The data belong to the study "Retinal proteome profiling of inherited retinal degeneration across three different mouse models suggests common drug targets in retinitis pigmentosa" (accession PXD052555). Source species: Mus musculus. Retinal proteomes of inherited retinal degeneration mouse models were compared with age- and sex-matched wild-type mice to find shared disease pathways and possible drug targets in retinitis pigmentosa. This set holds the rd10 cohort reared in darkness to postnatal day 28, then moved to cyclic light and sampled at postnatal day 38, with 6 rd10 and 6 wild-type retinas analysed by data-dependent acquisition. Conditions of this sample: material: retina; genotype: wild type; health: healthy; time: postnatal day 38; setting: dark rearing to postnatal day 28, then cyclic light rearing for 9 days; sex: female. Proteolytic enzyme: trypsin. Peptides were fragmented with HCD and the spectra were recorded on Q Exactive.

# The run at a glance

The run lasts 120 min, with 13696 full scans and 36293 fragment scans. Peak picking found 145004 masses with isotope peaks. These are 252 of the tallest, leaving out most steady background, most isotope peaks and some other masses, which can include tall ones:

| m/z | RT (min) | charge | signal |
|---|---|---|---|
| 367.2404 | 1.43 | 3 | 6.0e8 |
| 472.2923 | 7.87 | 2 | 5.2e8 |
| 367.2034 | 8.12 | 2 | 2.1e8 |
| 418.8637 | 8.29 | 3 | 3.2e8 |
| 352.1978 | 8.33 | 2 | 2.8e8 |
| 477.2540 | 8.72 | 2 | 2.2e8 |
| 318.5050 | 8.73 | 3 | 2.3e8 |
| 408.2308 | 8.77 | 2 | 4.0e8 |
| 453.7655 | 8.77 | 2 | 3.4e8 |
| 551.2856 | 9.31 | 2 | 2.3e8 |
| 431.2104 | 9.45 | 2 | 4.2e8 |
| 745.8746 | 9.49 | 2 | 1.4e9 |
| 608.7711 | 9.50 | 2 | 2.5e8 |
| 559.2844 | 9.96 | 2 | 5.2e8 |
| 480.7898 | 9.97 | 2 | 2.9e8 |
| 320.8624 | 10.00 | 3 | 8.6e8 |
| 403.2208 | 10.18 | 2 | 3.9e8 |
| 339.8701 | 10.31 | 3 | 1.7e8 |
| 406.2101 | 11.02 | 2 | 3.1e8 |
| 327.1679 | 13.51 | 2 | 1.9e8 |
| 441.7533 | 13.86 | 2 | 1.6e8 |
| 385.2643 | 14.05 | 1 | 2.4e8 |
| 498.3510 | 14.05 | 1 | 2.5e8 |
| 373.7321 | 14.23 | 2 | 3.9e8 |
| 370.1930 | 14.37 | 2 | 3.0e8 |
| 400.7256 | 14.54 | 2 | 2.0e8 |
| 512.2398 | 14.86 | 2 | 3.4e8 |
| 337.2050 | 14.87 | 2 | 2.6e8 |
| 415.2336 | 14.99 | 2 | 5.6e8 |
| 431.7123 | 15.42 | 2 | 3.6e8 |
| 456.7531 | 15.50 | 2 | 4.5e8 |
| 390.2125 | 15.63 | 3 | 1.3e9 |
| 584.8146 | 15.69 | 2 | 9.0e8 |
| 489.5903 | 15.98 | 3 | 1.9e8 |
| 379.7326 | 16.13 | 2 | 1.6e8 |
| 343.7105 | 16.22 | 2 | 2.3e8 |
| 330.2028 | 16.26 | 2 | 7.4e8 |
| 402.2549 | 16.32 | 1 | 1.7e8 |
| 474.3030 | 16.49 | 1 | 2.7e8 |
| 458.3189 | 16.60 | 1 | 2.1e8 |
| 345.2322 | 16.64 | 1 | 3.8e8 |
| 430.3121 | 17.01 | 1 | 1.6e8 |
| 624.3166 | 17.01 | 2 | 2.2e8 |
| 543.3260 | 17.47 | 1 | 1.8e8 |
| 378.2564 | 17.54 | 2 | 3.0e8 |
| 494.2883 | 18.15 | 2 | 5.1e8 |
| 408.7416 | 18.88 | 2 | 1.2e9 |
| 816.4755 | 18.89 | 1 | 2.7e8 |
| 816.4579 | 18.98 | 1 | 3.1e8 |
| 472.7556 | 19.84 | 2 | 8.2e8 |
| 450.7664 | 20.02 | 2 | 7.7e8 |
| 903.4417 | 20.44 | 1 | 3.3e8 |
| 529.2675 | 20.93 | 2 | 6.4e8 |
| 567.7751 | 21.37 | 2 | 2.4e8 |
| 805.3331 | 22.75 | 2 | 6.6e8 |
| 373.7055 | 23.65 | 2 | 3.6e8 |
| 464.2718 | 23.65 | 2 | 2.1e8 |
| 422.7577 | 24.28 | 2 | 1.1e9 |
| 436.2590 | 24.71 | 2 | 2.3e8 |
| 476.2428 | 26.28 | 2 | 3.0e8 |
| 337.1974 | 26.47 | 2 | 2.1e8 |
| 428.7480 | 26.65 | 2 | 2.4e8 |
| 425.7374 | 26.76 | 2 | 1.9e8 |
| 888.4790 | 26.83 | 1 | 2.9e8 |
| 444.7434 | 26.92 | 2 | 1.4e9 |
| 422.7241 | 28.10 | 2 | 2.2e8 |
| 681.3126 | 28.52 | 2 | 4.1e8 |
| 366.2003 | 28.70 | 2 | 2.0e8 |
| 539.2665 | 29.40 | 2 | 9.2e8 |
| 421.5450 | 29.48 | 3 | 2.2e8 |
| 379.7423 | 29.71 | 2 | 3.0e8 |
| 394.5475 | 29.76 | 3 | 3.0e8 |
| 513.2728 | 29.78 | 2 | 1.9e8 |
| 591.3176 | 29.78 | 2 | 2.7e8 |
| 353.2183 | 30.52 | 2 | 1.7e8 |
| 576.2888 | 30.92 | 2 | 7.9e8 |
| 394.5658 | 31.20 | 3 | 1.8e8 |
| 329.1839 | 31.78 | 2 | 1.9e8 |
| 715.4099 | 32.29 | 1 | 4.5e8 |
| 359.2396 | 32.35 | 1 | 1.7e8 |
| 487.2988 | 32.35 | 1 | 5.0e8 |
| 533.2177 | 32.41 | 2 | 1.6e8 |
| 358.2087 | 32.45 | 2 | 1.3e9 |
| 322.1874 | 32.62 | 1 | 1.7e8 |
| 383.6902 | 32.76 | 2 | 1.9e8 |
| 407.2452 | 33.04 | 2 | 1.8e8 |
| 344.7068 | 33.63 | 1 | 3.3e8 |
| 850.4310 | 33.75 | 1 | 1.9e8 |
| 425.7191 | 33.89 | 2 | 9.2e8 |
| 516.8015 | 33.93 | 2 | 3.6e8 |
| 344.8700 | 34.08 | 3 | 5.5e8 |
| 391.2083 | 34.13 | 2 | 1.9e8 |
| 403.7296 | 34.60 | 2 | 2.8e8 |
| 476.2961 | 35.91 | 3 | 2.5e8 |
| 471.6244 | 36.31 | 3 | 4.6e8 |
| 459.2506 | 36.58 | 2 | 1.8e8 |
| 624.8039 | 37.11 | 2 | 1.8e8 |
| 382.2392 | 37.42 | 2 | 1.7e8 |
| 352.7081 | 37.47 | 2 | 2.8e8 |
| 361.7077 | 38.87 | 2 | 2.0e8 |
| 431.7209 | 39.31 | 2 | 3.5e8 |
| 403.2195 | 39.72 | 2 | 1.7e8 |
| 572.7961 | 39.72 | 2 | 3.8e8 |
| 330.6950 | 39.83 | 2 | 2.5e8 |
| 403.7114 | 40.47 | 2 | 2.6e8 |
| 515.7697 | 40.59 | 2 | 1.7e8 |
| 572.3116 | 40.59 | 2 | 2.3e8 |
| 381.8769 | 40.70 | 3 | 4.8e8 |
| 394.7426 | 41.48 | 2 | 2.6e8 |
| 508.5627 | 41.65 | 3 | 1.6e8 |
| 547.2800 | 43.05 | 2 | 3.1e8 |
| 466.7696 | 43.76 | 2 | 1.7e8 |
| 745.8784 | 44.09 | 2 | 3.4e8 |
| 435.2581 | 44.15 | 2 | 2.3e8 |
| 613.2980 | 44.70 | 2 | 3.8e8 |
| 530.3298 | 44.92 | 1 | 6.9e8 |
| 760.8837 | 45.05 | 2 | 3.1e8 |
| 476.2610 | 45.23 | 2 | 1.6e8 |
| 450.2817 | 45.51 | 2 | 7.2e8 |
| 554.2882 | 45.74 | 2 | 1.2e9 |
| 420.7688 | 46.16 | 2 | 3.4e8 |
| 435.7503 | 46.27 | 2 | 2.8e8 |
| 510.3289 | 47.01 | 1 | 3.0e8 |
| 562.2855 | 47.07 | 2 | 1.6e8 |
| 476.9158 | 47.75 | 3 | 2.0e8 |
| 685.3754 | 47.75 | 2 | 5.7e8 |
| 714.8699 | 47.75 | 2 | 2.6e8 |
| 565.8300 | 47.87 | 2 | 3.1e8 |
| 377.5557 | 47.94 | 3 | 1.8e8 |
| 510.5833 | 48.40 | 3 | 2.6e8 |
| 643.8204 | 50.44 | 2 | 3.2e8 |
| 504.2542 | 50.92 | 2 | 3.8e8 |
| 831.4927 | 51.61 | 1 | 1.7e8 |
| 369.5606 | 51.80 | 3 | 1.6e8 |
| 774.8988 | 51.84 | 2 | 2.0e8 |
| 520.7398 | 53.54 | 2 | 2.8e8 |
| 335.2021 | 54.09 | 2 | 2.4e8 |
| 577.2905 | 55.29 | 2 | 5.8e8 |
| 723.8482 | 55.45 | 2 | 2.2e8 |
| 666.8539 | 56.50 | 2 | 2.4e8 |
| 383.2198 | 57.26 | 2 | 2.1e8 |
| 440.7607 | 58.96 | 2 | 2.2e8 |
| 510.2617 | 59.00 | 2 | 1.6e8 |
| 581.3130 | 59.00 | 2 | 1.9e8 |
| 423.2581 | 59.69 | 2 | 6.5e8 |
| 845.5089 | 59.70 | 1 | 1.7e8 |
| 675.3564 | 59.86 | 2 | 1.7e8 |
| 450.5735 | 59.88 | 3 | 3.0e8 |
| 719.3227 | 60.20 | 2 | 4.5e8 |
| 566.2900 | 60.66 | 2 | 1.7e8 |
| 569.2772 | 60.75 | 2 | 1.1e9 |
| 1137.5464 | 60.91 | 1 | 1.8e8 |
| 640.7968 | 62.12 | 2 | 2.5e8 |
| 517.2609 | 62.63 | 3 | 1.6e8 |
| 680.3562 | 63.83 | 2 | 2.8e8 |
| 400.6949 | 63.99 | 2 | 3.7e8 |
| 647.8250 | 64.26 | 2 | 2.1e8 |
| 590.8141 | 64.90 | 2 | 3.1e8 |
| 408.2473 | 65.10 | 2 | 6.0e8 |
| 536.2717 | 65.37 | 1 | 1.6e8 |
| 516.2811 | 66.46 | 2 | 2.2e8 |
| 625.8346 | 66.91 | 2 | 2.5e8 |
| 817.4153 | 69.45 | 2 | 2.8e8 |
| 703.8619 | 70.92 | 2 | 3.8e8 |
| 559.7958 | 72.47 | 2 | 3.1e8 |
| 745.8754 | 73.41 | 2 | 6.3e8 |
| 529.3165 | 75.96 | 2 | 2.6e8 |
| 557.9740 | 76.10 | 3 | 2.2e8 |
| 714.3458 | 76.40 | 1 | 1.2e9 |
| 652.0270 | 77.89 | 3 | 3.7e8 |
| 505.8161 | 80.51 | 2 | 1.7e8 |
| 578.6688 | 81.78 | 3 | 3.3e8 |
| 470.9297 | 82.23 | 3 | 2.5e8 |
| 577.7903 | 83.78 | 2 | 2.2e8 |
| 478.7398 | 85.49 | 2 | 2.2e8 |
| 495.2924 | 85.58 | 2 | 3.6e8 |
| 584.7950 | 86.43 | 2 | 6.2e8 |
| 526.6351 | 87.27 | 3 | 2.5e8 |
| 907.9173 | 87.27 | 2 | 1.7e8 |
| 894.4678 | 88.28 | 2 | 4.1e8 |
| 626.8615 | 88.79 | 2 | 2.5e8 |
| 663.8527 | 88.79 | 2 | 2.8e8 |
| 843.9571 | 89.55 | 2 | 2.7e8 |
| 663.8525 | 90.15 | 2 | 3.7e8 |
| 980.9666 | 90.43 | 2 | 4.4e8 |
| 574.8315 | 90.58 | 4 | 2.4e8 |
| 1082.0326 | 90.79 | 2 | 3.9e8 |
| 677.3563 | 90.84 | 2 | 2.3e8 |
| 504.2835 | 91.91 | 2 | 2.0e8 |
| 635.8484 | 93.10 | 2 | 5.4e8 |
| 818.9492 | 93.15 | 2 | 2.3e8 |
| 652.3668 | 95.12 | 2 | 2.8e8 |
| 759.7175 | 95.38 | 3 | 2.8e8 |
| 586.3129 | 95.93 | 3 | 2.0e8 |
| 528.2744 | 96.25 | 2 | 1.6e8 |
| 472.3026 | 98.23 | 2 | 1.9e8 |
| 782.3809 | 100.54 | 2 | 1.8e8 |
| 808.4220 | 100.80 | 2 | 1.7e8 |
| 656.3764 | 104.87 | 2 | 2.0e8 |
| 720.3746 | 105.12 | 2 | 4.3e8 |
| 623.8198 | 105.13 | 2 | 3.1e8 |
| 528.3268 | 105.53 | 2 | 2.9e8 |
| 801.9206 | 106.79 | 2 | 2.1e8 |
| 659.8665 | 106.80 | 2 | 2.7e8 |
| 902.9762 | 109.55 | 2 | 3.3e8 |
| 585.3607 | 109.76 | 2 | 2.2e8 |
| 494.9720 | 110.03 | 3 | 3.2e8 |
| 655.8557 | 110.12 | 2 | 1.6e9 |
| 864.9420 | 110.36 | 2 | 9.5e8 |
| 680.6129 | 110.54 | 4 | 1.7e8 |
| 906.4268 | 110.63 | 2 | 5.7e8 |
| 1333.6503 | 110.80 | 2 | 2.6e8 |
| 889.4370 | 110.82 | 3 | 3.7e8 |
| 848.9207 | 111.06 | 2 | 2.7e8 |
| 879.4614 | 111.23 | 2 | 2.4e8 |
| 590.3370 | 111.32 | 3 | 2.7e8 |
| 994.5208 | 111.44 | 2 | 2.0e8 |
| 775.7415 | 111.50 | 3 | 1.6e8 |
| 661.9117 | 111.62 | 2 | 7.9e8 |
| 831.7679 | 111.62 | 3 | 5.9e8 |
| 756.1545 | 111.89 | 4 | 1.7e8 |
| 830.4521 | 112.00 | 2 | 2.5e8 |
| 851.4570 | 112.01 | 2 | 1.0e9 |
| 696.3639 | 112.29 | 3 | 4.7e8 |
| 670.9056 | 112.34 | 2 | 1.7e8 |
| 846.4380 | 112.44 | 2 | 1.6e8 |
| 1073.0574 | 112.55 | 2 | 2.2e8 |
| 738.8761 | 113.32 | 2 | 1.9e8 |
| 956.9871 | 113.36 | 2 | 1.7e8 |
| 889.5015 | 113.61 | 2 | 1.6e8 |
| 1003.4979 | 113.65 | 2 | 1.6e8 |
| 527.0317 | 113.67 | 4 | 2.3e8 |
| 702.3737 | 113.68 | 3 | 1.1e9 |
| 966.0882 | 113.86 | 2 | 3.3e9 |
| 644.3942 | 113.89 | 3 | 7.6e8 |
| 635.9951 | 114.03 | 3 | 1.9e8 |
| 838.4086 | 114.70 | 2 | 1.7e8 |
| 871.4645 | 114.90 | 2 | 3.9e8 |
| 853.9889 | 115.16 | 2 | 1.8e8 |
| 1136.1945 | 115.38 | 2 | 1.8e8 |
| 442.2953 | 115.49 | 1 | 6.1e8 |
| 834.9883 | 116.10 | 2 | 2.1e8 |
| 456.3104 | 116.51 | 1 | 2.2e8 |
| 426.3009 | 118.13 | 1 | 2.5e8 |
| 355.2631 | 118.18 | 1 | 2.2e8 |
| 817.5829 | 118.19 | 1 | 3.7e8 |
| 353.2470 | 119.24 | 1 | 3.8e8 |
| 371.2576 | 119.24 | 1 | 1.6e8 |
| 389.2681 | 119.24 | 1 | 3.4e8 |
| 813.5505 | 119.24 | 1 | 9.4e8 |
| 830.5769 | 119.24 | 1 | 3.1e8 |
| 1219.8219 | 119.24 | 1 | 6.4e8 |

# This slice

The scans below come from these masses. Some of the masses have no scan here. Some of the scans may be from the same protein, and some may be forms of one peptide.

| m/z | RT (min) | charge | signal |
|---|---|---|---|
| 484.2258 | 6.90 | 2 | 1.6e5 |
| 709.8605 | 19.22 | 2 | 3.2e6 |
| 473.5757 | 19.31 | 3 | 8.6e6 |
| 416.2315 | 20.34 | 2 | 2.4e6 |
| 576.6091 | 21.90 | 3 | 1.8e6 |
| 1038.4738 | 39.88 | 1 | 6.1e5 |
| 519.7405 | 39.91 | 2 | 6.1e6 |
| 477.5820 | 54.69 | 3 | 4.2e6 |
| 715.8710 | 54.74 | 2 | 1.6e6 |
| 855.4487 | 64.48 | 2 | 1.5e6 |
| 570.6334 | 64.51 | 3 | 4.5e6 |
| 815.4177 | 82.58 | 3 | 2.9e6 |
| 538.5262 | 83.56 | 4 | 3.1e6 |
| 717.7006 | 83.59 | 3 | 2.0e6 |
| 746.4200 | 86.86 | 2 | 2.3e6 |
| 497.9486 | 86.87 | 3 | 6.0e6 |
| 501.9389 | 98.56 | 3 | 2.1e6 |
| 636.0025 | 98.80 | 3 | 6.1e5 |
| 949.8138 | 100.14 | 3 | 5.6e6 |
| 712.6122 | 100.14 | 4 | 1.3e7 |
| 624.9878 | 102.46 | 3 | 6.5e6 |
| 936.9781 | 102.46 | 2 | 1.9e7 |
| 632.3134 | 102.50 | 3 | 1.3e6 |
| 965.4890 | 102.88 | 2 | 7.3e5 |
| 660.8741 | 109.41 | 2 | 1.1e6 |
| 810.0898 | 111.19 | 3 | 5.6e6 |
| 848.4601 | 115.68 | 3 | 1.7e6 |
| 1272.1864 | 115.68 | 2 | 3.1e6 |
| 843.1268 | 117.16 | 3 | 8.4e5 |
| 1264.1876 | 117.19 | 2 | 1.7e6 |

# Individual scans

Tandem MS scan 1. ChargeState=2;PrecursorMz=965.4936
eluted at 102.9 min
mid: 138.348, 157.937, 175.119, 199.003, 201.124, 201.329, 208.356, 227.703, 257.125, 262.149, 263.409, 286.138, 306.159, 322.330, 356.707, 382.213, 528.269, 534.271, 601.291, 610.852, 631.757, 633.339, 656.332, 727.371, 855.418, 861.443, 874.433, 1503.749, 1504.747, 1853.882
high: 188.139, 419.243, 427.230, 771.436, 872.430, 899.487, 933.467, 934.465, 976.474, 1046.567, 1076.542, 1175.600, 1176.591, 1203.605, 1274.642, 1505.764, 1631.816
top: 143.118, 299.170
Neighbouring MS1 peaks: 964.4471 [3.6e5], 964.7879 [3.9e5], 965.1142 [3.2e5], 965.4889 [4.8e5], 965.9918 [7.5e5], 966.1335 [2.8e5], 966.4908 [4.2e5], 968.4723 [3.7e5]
Matched peaks: 143.118 (a1), 175.119 (y1), 257.125 (QQ internal), 299.170 (b2), 306.159 (y2), 419.243 (y3), 427.230 (b3), 534.271 (y4), 633.339 (y5), 656.332 (b5), 727.371 (b6), 861.443 (y7), 976.474 (y8), 1203.605 (y10), 1274.642 (y11), 1503.749 (y13), 1504.747 (y13 isotope), 1631.816 (y14)
Peptide candidates: {"(cam)-LQQTQAQVDEVVDIMR": "75%"}
Protein: Vesicle-associated membrane protein 2 (Vamp2, P63044), if the peptide is right

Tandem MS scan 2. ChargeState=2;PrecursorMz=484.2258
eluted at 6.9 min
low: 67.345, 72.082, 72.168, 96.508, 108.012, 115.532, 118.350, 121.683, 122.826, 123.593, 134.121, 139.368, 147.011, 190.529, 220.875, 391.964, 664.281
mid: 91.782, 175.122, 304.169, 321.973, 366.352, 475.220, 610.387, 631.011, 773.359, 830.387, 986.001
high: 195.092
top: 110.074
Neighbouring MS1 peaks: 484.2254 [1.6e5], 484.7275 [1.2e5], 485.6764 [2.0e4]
Matched peaks: none made
Peptide candidates: unknown

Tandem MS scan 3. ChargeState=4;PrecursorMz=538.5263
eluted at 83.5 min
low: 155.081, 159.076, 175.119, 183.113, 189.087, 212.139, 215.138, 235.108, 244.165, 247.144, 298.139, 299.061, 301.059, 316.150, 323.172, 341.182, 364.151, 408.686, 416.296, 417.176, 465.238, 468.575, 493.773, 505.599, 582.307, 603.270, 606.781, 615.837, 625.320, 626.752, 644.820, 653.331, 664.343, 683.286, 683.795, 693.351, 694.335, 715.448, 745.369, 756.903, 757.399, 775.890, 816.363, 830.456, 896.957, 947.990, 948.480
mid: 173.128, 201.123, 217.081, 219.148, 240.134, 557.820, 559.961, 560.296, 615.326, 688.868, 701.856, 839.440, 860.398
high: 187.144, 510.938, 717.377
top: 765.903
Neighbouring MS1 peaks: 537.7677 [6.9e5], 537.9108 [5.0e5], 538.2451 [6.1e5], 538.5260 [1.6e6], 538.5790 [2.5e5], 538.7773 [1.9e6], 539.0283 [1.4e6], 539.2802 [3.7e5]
Matched peaks: 155.081 (PG internal), 159.076 (b2), 173.128 (TV-CO internal), 183.113 (TV-H2O internal), 189.087 (TD-CO internal), 201.123 (TV internal), 217.081 (TD internal), 240.134 (b3-H2O), 298.139 (VTD-H2O internal), 316.150 (VTD internal), 341.182 (b4-H2O), 364.151 (TDF internal), 416.296 (y3), 417.176 (DFPG internal), 510.938 (y14+++), 557.820 (y10++), 559.961 (y15+++), 560.296 (y15+++ isotope), 603.270 (b6-H2O), 615.326 (y11++), 688.868 (y12++), 715.448 (y6), 717.377 (y13++), 756.903 (y14-H2O++), 757.399 (y14-NH3++), 765.903 (y14++), 839.440 (y15++), 896.957 (y16++)
Peptide candidates: {"GTVTDFPGFDGRADAEVLRK": "99%"}
Protein: Annexin A5 (Anxa5, P48036)

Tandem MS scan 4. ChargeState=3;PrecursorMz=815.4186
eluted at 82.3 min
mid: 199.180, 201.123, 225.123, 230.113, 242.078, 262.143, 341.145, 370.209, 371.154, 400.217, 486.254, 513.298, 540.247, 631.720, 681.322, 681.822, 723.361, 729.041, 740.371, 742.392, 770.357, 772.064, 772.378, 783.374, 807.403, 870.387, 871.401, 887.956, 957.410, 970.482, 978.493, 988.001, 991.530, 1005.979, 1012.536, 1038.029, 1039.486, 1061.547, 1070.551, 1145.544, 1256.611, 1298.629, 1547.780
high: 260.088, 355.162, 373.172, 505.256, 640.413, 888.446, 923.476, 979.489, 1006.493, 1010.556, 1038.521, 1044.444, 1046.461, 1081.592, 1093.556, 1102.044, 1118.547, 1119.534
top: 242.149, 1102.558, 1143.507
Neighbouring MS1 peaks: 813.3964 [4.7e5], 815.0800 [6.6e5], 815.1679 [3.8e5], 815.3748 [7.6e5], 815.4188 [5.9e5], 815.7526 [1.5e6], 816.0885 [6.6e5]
Matched peaks: 225.123 (b2-NH3), 242.149 (b2), 262.143 (y2), 370.209 (b3), 887.956 (y15++), 923.476 (y16++), 978.493 (y17-H2O++), 1038.029 (y18++), 1547.780 (y13)
Peptide candidates: {"LQQTQAQVDEVVDIM(ox)RVNVDK": "90%"}
Protein: Vesicle-associated membrane protein 2 (Vamp2, P63044)

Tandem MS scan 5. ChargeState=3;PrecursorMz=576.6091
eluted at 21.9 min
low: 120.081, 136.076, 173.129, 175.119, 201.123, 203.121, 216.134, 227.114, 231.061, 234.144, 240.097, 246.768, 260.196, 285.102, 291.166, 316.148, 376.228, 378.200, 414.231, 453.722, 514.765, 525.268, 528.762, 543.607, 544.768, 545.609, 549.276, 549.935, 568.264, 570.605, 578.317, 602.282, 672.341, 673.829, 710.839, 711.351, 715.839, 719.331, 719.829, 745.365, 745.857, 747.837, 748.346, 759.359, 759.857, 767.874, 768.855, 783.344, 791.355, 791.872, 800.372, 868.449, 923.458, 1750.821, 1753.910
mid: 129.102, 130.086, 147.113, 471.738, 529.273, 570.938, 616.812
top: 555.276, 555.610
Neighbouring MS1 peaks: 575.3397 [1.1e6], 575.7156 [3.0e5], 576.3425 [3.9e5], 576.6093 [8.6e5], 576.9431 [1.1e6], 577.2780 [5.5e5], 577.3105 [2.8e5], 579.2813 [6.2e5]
Matched peaks: 120.081 (F immonium), 129.102 (y1-H2O), 130.086 (y1-NH3), 147.113 (y1), 216.134 (y2-H2O), 227.114 (b2-NH3), 234.144 (y2), 291.166 (y3), 378.200 (y4), 414.231 (b8++), 471.738 (b9++), 525.268 (y5), 528.762 (b10++), 529.273 (b5), 555.276 (precursor-CH4SO+++), 555.610 (precursor-CH4SO+++ isotope), 570.605 (precursor-H2O+++), 570.938 (precursor-NH3+++), 602.282 (b11++), 719.331 (b13++), 719.829 (b13++ isotope), 747.837 (b14++), 791.355 (b15++)
Peptide candidates: {"SRGVEAARDNM(ox)FSGSK": "99%"}
Protein: Glucose-6-phosphate isomerase (Gpi, P06745)

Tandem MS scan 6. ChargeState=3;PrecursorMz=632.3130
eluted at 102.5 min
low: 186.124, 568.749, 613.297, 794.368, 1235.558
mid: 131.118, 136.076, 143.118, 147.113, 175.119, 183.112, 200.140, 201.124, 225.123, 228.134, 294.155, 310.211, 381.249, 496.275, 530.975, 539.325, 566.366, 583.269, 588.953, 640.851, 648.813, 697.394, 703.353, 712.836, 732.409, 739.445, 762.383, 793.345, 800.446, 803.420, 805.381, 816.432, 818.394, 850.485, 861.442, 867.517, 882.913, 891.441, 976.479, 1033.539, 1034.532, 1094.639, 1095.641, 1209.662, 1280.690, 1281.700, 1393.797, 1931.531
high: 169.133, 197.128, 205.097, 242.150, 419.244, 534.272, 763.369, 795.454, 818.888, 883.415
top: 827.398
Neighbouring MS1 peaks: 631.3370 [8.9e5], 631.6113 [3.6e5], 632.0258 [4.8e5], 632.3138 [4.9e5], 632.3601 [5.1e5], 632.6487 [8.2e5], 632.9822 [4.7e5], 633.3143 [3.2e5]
Matched peaks: none made
Peptide candidates: not identified

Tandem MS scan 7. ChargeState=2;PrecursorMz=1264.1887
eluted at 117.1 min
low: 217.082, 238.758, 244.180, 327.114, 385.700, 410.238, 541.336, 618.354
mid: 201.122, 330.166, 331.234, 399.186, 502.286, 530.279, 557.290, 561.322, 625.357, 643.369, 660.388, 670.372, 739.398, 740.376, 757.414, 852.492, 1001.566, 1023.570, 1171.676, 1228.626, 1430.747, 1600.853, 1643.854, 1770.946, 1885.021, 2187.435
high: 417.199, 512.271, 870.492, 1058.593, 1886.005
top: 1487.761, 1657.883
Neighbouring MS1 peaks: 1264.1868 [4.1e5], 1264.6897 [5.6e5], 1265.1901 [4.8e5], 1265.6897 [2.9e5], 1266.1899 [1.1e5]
Matched peaks: 201.122 (b2), 217.082 (TD internal), 330.166 (ITD internal), 331.234 (y3), 399.186 (b4-H2O), 417.199 (b4), 502.286 (a5), 512.271 (b5-H2O), 530.279 (b5), 561.322 (y5), 625.357 (b6-H2O), 643.369 (b6), 660.388 (y6), 739.398 (b7-H2O), 740.376 (b7-NH3), 757.414 (b7), 852.492 (b8-H2O), 870.492 (b8), 1001.566 (y9), 1023.570 (b10-NH3), 1058.593 (y10), 1171.676 (y11), 1430.747 (y14), 1487.761 (y15), 1600.853 (y16), 1657.883 (y17), 1770.946 (y18), 1885.021 (y19)
Peptide candidates: {"SITDIINIGIGGSDLGPLMVTEALK": "99%"}
Protein: Glucose-6-phosphate isomerase (Gpi, P06745)

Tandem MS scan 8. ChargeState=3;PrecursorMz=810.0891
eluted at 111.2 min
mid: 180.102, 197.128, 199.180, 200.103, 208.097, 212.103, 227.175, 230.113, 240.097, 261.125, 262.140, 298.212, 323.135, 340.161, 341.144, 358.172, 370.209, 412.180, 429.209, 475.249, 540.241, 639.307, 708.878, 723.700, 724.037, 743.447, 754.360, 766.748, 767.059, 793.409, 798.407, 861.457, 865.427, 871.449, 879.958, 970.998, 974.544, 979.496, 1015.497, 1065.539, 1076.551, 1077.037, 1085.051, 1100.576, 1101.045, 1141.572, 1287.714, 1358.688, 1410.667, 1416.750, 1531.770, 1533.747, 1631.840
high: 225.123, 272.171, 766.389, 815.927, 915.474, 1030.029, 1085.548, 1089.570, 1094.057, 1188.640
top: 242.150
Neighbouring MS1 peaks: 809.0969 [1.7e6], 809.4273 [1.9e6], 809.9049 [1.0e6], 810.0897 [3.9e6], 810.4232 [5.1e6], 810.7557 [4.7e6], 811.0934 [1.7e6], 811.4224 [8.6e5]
Relative to scan 4, this peptide measures about 15.99 Da lighter. Recurring here: that scan's b2, b3 and y2. Shifted by that mass, divided by the ion's charge: scan 4's y13 to 1531.770, y15++ to 879.958, y16++ to 915.474, y18++ to 1030.029.
Matched peaks: 200.103 (QA internal), 212.103 (QT-H2O internal), 225.123 (b2-NH3), 230.113 (QT internal), 242.150 (b2), 262.140 (y2), 340.161 (QQT-H2O internal), 358.172 (QQT internal), 370.209 (b3), 429.209 (QTQA internal), 475.249 (y4), 708.878 (y12++), 766.389 (y13++), 798.407 (b7), 815.927 (y14++), 861.457 (y7), 871.449 (y15-NH3++), 879.958 (y15++), 915.474 (y16++), 970.998 (y17-NH3++), 974.544 (y8), 979.496 (y17++), 1030.029 (y18++), 1085.051 (y19-H2O++), 1085.548 (y19-NH3++), 1089.570 (y9), 1094.057 (y19++), 1141.572 (b20++), 1188.640 (y10), 1287.714 (y11), 1416.750 (y12), 1531.770 (y13)
Peptide candidates: {"LQQTQAQVDEVVDIMRVNVDK": "99%"}
Protein: Vesicle-associated membrane protein 2 (Vamp2, P63044)

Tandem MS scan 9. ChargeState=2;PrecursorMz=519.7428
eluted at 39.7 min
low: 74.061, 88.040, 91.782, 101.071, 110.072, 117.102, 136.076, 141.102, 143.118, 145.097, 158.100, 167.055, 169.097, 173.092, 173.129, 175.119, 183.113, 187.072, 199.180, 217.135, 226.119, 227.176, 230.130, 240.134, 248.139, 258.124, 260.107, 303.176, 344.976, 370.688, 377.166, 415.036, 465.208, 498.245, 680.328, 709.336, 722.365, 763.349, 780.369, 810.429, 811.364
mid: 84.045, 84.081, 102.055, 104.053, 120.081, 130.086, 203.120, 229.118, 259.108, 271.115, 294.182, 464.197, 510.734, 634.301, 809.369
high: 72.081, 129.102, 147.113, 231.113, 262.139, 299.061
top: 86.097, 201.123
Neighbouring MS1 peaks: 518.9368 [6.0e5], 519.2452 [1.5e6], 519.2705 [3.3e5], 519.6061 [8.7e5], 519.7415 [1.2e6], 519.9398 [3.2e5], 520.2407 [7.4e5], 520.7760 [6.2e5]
Matched peaks: 84.045 (E-H2O immonium), 84.081 (K-NH3 immonium), 86.097 (L/I immonium), 88.040 (D immonium), 101.071 (a1), 102.055 (E immonium), 120.081 (F immonium), 129.102 (y1-H2O), 130.086 (y1-NH3), 147.113 (y1), 248.139 (a2), 258.124 (b2-H2O), 259.108 (b2-NH3), 262.139 (y2), 377.166 (y3), 464.197 (y4), 510.734 (precursor-H2O++), 634.301 (y6), 763.349 (y7)
Peptide candidates: {"QFEGLSDDK": "99%"}
Protein: Erlin-2 (Erlin2, Q8BFZ9)

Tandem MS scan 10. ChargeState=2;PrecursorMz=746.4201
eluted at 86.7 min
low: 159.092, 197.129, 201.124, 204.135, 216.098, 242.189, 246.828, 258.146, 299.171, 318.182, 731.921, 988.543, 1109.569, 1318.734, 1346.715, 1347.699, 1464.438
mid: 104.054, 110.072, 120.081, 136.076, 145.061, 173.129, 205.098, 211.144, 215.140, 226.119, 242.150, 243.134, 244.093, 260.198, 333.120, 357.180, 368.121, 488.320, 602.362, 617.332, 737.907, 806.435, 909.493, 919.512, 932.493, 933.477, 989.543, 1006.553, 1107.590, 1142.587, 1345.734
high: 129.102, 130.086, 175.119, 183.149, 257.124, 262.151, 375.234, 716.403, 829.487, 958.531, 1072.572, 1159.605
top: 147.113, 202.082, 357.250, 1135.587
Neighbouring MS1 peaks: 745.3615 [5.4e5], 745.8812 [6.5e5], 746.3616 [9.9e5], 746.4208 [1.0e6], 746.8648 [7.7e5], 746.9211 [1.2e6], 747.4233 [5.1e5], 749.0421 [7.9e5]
Matched peaks: 120.081 (F immonium), 129.102 (y1-H2O), 130.086 (y1-NH3), 147.113 (y1), 205.098 (b2), 242.189 (y2-H2O), 260.198 (y2), 299.171 (GQI internal), 318.182 (b3), 357.250 (y3), 737.907 (precursor-NH3++), 806.435 (b7), 919.512 (b8), 988.543 (b9-H2O), 1006.553 (b9), 1107.590 (a10), 1135.587 (b10), 1345.734 (b12)
Peptide candidates: {"GFLFRGQISEPLK": "99%"}
Protein: Hexokinase-1 (Hk1, P17710)
Probable second peptide in the scan: SGGMSNELNNIISR [z=2] - 145.061 (b2), 175.119 (y1), 202.082 (b3), 262.151 (y2), 375.234 (y3), 488.320 (y4), 602.362 (y5), 716.403 (y6), 829.487 (y7), 958.531 (y8), 1072.572 (y9), 1159.605 (y10)

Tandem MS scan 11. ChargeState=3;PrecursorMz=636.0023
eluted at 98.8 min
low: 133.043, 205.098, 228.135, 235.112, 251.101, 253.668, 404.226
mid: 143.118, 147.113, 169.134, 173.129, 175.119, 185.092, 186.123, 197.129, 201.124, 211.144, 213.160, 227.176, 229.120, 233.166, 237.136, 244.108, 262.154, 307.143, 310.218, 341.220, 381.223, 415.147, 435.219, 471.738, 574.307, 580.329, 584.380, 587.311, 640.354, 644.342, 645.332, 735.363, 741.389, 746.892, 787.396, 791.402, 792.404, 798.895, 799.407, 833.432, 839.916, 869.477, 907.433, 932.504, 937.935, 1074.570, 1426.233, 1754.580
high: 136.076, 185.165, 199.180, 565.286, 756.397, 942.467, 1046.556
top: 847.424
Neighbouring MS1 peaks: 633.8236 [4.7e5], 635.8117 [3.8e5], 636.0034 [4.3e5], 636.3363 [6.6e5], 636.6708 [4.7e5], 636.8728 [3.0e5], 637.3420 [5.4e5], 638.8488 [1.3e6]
Matched peaks: 147.113 (y1), 185.165 (a2), 186.123 (y2-H2O), 213.160 (b2), 310.218 (b3), 415.147 (PDSD internal), 435.219 (y5), 565.286 (y16+++), 640.354 (y12++), 741.389 (y14++), 798.895 (y15++), 799.407 (b15-H2O++), 847.424 (y16++)
Peptide candidates: {"LVPDSDVRFLLSESGSGK": "90%"}
Protein: Hexokinase-1 (Hk1, P17710)

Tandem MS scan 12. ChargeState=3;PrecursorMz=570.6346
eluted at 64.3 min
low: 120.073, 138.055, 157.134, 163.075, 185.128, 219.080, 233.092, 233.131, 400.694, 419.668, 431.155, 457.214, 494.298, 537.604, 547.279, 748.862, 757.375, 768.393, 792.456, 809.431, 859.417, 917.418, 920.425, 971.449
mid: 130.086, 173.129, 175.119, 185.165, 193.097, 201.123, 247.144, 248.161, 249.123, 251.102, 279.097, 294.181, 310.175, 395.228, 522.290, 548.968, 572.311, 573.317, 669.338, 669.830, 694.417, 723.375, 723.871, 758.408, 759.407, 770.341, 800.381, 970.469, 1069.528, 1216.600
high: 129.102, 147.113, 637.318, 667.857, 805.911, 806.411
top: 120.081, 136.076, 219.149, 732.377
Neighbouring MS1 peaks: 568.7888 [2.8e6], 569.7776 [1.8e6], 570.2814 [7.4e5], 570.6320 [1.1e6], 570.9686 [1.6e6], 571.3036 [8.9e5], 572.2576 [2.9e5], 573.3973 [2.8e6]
Matched peaks: 120.081 (F immonium), 129.102 (y1-H2O), 130.086 (y1-NH3), 147.113 (y1), 173.129 (SI-CO internal), 201.123 (SI internal), 219.149 (a2), 247.144 (b2), 248.161 (y2), 249.123 (FT internal), 395.228 (y3), 457.214 (EGNR internal), 494.298 (y4), 573.317 (y10-H2O++), 667.857 (y12++), 694.417 (y6), 723.375 (y13-H2O++), 723.871 (y13-NH3++), 732.377 (y13++), 805.911 (y14++), 806.411 (y14++ isotope), 809.431 (y7), 1216.600 (b11)
Peptide candidates: {"VFEGNRPTN(deam)SIVFTK": "90%", "VFEGN(deam)RPTNSIVFTK": "10%"}
The site of the modification is ambiguous.
Protein: Glucose-6-phosphate isomerase (Gpi, P06745)

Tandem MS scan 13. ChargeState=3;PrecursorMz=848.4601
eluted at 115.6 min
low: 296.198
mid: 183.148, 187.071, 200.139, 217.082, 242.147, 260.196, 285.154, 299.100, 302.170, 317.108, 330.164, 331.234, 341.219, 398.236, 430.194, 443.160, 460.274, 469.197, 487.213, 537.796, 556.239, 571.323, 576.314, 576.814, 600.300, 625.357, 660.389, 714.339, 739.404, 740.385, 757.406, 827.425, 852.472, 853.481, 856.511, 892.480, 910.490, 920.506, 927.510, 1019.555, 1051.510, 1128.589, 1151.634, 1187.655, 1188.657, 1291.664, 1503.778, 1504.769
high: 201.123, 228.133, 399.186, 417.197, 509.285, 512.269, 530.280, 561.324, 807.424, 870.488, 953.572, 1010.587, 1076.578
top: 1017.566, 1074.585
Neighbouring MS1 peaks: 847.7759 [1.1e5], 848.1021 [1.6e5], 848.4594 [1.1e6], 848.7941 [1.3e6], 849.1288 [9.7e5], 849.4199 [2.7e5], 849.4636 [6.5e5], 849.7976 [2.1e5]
Against scan 7, this peptide measures about 16.00 Da heavier. Shared peaks include that scan's b2, b4, b5, b7, b8, y3, y5 and y6. Shifted by that mass: scan 7's y9 to 1017.566, y10 to 1074.585, y11 to 1187.655, y15 to 1503.778.
Matched peaks: 200.139 (IN-CO internal), 201.123 (b2), 217.082 (TD internal), 228.133 (IN internal), 260.196 (y2), 285.154 (NIG internal), 302.170 (b3), 317.108 (GGSD internal), 330.164 (ITD internal), 331.234 (y3), 341.219 (IIN internal), 398.236 (INIG internal), 399.186 (b4-H2O), 417.197 (b4), 460.274 (y4), 509.285 (y9++), 512.269 (b5-H2O), 530.280 (b5), 537.796 (y10++), 561.324 (y5), 625.357 (b6-H2O), 660.389 (y6), 739.404 (b7-H2O), 740.385 (b7-NH3), 757.406 (b7), 807.424 (y7), 852.472 (b8-H2O), 856.511 (y8-CH4SO), 870.488 (b8), 910.490 (b9-NH3), 920.506 (y8), 927.510 (b9), 1010.587 (y10-CH4SO), 1017.566 (y9), 1074.585 (y10), 1187.655 (y11), 1188.657 (y11 isotope), 1503.778 (y15), 1504.769 (y15 isotope)
Peptide candidates: {"SITDIINIGIGGSDLGPLM(ox)VTEALK": "99%"}
Protein: Glucose-6-phosphate isomerase (Gpi, P06745)

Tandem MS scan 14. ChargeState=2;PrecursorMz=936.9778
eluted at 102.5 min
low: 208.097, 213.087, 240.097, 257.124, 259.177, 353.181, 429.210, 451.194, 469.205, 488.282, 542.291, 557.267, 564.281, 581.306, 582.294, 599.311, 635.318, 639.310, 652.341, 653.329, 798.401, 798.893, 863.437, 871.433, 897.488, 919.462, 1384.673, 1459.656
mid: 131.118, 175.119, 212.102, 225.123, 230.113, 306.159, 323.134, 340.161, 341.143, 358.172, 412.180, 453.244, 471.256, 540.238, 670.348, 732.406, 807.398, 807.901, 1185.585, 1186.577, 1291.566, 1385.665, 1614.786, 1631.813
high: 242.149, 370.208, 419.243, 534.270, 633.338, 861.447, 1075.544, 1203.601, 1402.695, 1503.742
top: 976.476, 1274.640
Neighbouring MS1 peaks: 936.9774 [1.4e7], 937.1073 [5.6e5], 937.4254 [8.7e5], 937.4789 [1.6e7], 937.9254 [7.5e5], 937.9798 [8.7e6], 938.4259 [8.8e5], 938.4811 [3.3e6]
Relative to scan 8, the neutral mass is about 555.30 Da lighter. Recurring here: that scan's b2 and b3. Shifted by that mass: that scan's y7 to 306.159 (y2 here), y8 to 419.243 (y3 here), y9 to 534.270 (y4 here), y10 to 633.338 (y5 here), y11 to 732.406 (y6 here).
Matched peaks: 175.119 (y1), 212.102 (QT-H2O internal), 225.123 (b2-NH3), 230.113 (QT internal), 242.149 (b2), 257.124 (QQ internal), 306.159 (y2), 340.161 (QQT-H2O internal), 353.181 (b3-NH3), 358.172 (QQT internal), 370.208 (b3), 419.243 (y3), 429.210 (QTQA internal), 453.244 (b4-H2O), 471.256 (b4), 534.270 (y4), 581.306 (b5-H2O), 599.311 (b5), 633.338 (y5), 652.341 (b6-H2O), 653.329 (b6-NH3), 670.348 (b6), 732.406 (y6), 807.398 (y14-H2O++), 807.901 (y14-H2O++ isotope), 861.447 (y7), 871.433 (y15-H2O++), 976.476 (y8), 1075.544 (y9), 1185.585 (y10-H2O), 1186.577 (y10-NH3), 1203.601 (y10), 1274.640 (y11), 1385.665 (y12-NH3), 1402.695 (y12), 1503.742 (y13), 1614.786 (y14-NH3), 1631.813 (y14)
Peptide candidates: {"LQQTQAQVDEVVDIMR": "99%"}
Protein: Vesicle-associated membrane protein 2 (Vamp2, P63044)

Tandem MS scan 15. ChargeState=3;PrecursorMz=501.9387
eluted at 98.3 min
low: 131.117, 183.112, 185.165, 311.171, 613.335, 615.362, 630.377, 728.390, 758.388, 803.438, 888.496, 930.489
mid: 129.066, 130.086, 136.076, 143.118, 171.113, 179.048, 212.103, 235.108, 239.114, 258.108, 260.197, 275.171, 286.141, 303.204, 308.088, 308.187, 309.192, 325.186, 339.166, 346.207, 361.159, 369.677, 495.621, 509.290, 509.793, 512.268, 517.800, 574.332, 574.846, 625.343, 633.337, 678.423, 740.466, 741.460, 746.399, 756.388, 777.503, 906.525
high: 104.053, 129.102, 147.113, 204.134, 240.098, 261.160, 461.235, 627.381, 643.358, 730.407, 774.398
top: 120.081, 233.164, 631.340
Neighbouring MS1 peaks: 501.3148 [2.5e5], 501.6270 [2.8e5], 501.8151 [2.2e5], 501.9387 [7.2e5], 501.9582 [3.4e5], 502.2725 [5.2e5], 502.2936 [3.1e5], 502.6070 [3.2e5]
Matched peaks: 104.053 (M immonium), 129.102 (y1-H2O), 130.086 (y1-NH3), 147.113 (y1), 204.134 (y2), 258.108 (DAA internal), 275.171 (y3), 286.141 (GLD internal), 346.207 (y4), 461.235 (y5), 512.268 (b4-H2O), 613.335 (y7-H2O), 615.362 (a5), 625.343 (b5-H2O), 631.340 (y7), 643.358 (b5), 730.407 (y8), 746.399 (a6), 756.388 (b6-H2O), 774.398 (b6), 930.489 (b8)
Peptide candidates: {"EMRILMVGLDAAGK": "99%"}
Protein: ADP-ribosylation factor 1 (Arf1, P84078) (or a close relative)

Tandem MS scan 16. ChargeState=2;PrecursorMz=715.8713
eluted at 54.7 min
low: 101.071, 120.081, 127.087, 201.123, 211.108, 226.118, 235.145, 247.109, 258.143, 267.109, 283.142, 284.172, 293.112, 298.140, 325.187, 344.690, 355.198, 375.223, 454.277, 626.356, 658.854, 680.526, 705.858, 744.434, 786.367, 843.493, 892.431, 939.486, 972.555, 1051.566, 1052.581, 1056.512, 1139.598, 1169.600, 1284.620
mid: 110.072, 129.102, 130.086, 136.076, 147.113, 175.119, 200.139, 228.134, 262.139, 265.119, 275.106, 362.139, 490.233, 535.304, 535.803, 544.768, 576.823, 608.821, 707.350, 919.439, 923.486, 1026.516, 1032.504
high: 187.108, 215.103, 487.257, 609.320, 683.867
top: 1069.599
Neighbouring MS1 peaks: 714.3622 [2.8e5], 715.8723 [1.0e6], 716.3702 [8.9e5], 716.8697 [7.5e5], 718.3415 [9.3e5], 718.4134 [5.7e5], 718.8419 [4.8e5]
Matched peaks: 129.102 (y1-H2O), 130.086 (y1-NH3), 147.113 (y1), 187.108 (a2), 215.103 (b2), 262.139 (y2), 298.140 (b3-CH4SO), 362.139 (b3), 375.223 (y3), 535.304 (y9++), 535.803 (y9++ isotope), 576.823 (y10-CH4SO++), 608.821 (y10++), 683.867 (precursor-CH4SO++), 707.350 (precursor-NH3++), 744.434 (y6), 843.493 (y7), 972.555 (y8), 1052.581 (y9-NH3), 1056.512 (b9), 1069.599 (y9), 1169.600 (b10), 1284.620 (b11)
Peptide candidates: {"DVM(ox)PEVNRVLDK": "99%"}
Protein: Glucose-6-phosphate isomerase (Gpi, P06745)

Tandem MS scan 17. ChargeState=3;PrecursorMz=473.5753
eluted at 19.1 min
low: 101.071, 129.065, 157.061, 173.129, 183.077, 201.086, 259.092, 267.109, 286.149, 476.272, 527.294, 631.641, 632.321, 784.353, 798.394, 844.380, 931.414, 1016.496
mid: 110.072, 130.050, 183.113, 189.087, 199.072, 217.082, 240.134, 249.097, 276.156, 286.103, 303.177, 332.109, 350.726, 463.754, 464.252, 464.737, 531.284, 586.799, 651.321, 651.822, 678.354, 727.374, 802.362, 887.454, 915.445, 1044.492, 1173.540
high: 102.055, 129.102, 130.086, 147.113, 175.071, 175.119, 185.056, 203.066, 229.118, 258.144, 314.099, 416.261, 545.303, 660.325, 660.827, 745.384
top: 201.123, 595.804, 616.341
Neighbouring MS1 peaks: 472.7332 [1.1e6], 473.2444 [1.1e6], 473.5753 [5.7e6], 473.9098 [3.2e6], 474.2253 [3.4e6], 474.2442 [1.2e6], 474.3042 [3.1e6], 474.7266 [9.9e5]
Matched peaks: 101.071 (Q immonium), 102.055 (E immonium), 129.102 (y1-H2O), 130.086 (y1-NH3), 147.113 (y1), 201.123 (a2), 229.118 (b2), 258.144 (y2-H2O), 276.156 (y2), 476.272 (y4), 531.284 (y9++), 586.799 (y10-H2O++), 595.804 (y10++), 651.321 (y11-H2O++), 651.822 (y11-H2O++ isotope), 660.325 (y11++), 660.827 (y11++ isotope)
Peptide candidates: {"VEEAQRTESIEK": "99%"}
Protein: High mobility group nucleosome-binding domain-containing protein 3 (Hmgn3, Q9DCB1)
Probable second peptide in the scan: DSEAELQR [z=2] - 175.119 (y1), 203.066 (b2), 303.177 (y2), 332.109 (b3), 416.261 (y3), 545.303 (y4), 616.341 (y5), 745.384 (y6)

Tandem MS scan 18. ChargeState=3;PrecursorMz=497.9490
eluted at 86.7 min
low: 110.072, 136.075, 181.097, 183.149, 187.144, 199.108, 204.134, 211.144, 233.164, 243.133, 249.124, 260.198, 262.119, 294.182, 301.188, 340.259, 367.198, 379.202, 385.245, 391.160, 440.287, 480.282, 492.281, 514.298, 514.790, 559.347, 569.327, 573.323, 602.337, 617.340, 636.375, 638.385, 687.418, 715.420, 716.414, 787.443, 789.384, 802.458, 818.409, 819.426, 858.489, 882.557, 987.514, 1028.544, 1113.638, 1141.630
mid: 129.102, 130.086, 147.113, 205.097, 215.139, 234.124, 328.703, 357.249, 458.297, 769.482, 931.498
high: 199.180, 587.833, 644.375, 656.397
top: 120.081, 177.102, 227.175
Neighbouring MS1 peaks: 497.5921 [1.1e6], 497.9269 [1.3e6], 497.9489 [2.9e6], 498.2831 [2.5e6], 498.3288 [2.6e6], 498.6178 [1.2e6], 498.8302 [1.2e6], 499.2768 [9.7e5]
The same neutral mass as scan 10, in a different charge state and at about the same time. Shared peaks include scan 10's b2, y1, y2 and y3.
Matched peaks: 120.081 (F immonium), 129.102 (y1-H2O), 130.086 (y1-NH3), 147.113 (y1), 177.102 (a2), 183.149 (PL-CO internal), 205.097 (b2), 211.144 (PL internal), 260.198 (y2), 357.249 (y3), 514.298 (y9++), 573.323 (y5), 587.833 (y10++), 644.375 (y11++)
Peptide candidates: {"GFLFRGQISEPLK": "99%"}
Protein: Hexokinase-1 (Hk1, P17710)
Probable second peptide in the scan: LENFEAAVHLYGK [z=3] - 204.134 (y2), 243.133 (b2), 367.198 (y3), 480.282 (y4), 617.340 (y5), 787.443 (y7)

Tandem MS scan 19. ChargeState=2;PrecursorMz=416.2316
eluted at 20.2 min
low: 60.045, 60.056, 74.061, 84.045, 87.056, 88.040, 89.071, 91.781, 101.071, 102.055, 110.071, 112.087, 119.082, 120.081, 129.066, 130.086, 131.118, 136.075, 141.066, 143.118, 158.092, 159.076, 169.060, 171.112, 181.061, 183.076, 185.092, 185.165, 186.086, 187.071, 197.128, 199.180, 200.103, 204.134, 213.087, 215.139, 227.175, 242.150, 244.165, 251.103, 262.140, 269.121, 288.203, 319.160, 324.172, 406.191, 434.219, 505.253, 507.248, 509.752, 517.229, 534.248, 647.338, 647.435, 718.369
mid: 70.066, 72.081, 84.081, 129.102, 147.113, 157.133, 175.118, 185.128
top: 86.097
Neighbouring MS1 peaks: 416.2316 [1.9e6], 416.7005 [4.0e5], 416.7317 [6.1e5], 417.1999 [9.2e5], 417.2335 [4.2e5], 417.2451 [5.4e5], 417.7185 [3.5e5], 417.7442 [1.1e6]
Matched peaks: 60.045 (S immonium), 84.045 (Q-NH3 immonium), 84.081 (K-NH3 immonium), 86.097 (L/I immonium), 88.040 (D immonium), 101.071 (Q immonium), 129.102 (y1-H2O), 130.086 (y1-NH3), 147.113 (y1), 157.133 (a2), 185.128 (b2), 242.150 (IQ internal), 262.140 (y2), 319.160 (y3), 324.172 (y6++), 406.191 (y4), 517.229 (y5-NH3), 534.248 (y5), 647.338 (y6), 718.369 (y7)
Peptide candidates: {"LAIQSGDK": "99%"}
Protein: RNA-binding protein 14 (Rbm14, Q8C2Q3)

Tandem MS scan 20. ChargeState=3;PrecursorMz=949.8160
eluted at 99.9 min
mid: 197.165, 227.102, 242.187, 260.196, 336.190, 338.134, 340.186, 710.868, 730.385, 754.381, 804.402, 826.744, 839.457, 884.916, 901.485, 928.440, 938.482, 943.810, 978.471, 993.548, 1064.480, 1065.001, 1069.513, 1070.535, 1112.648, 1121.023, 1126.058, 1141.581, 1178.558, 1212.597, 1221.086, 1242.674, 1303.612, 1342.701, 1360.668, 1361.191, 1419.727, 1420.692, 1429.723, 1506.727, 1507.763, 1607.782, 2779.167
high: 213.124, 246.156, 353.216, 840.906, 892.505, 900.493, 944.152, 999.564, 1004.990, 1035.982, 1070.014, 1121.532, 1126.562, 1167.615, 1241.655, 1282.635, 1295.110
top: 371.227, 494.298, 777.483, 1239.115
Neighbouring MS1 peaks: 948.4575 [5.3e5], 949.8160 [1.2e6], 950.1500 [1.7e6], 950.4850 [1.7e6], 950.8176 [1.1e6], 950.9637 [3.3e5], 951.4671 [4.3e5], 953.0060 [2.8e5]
Matched peaks: 227.102 (EP internal), 242.187 (b2), 260.196 (y2), 340.186 (IEP internal), 353.216 (b3-H2O), 371.227 (b3), 494.298 (y4), 777.483 (y7), 804.402 (y15++), 839.457 (b7), 840.906 (b16++), 892.505 (y8), 943.810 (precursor-H2O+++), 944.152 (precursor-NH3+++), 978.471 (b19++), 993.548 (y9), 1004.990 (y20++), 1035.982 (b20++), 1064.480 (b21++), 1069.513 (y21++), 1070.014 (y21++ isotope), 1070.535 (b10), 1121.023 (b22++), 1121.532 (b22++ isotope), 1126.058 (y22++), 1126.562 (y22++ isotope), 1141.581 (b11), 1167.615 (y11), 1212.597 (b24-NH3++), 1221.086 (b24++), 1239.115 (y24++), 1282.635 (y12), 1295.110 (y25-NH3++), 1303.612 (y25++), 1419.727 (y13), 1506.727 (y14), 1607.782 (y15)
Peptide candidates: {"KIEPELEGSSAVTSHDSSTN(deam)GLISFIK": "98%"}
Protein: Glucose-6-phosphate isomerase (Gpi, P06745)

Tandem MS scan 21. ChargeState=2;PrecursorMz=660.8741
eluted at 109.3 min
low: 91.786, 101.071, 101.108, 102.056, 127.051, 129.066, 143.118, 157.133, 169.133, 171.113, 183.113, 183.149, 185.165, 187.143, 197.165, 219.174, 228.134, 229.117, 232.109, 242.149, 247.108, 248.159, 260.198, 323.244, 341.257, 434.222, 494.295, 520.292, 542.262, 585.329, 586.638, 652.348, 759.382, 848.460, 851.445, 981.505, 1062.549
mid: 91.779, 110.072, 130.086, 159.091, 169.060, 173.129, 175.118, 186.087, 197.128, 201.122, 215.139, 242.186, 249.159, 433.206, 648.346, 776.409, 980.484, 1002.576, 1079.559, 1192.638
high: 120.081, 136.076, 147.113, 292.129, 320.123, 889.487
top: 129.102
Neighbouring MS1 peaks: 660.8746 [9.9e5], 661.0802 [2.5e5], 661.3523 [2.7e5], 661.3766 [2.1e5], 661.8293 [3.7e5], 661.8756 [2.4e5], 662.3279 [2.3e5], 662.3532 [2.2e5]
Matched peaks: 101.108 (a1), 102.056 (E immonium), 120.081 (F immonium), 129.102 (y1-H2O), 130.086 (y1-NH3), 147.113 (y1), 242.186 (b2), 260.198 (y2), 323.244 (b3-H2O), 341.257 (b3), 494.295 (y4), 585.329 (b5), 652.348 (precursor-NH3++), 851.445 (y7), 980.484 (y8), 1062.549 (y9-NH3), 1079.559 (y9), 1192.638 (y10)
Peptide candidates: {"KLVEDLESFLK": "99%"}
Protein: Sodium/potassium-transporting ATPase subunit beta-3 (Atp1b3, P97370)

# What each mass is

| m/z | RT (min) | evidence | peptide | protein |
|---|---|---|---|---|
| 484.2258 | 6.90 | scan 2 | not assigned | - |
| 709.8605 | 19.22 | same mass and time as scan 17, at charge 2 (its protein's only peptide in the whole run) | VEEAQRTESIEK | Hmgn3 (rests on one peptide) |
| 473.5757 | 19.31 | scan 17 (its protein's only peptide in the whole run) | VEEAQRTESIEK | Hmgn3 (rests on one peptide) |
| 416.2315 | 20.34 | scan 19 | LAIQSGDK | Rbm14 |
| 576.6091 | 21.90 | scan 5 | SRGVEAARDNM(ox)FSGSK | Gpi |
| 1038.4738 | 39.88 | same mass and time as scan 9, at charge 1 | QFEGLSDDK | Erlin2 |
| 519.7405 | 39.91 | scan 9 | QFEGLSDDK | Erlin2 |
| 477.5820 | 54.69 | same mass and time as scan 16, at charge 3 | DVM(ox)PEVNRVLDK | Gpi |
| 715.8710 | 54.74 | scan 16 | DVM(ox)PEVNRVLDK | Gpi |
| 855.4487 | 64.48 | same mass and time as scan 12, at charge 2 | VFEGNRPTN(deam)SIVFTK (site uncertain) | Gpi |
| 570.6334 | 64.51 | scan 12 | VFEGNRPTN(deam)SIVFTK (site uncertain) | Gpi |
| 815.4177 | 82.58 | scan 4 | LQQTQAQVDEVVDIM(ox)RVNVDK | Vamp2 |
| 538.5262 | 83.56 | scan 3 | GTVTDFPGFDGRADAEVLRK | Anxa5 |
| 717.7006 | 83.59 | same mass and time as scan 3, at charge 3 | GTVTDFPGFDGRADAEVLRK | Anxa5 |
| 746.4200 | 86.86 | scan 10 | GFLFRGQISEPLK | Hk1 |
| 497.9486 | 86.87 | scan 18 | GFLFRGQISEPLK | Hk1 |
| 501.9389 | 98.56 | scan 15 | EMRILMVGLDAAGK | Arf1 (or a close relative) |
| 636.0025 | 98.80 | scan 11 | LVPDSDVRFLLSESGSGK | Hk1 |
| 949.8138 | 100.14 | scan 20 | KIEPELEGSSAVTSHDSSTN(deam)GLISFIK | Gpi |
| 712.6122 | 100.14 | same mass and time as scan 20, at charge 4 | KIEPELEGSSAVTSHDSSTN(deam)GLISFIK | Gpi |
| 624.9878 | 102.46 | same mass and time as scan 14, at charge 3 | LQQTQAQVDEVVDIMR | Vamp2 |
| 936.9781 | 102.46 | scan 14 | LQQTQAQVDEVVDIMR | Vamp2 |
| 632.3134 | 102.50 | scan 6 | not assigned | - |
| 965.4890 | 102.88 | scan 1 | (cam)-LQQTQAQVDEVVDIMR (uncertain) | Vamp2, if the peptide is right |
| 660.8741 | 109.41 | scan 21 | KLVEDLESFLK | Atp1b3 |
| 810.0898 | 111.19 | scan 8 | LQQTQAQVDEVVDIMRVNVDK | Vamp2 |
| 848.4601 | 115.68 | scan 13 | SITDIINIGIGGSDLGPLM(ox)VTEALK | Gpi |
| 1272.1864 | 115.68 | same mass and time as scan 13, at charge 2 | SITDIINIGIGGSDLGPLM(ox)VTEALK | Gpi |
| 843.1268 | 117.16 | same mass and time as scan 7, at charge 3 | SITDIINIGIGGSDLGPLMVTEALK | Gpi |
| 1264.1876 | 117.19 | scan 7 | SITDIINIGIGGSDLGPLMVTEALK | Gpi |

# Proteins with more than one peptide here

- Scans 4, 8 and 14: 2 peptides of Vesicle-associated membrane protein 2 (Vamp2, P63044). These scans cover residues 32-52 of its 116 residues. Scan 1 may belong here too.
- Scans 5, 7, 12, 13, 16 and 20: 5 peptides of Glucose-6-phosphate isomerase (Gpi, P06745). These scans cover residues 74-89, 117-128, 148-172, 467-481 and 524-550 of its 558 residues.
- Scans 10, 11 and 18: 2 peptides of Hexokinase-1 (Hk1, P17710). These scans cover residues 490-507 and 821-833 of its 974 residues.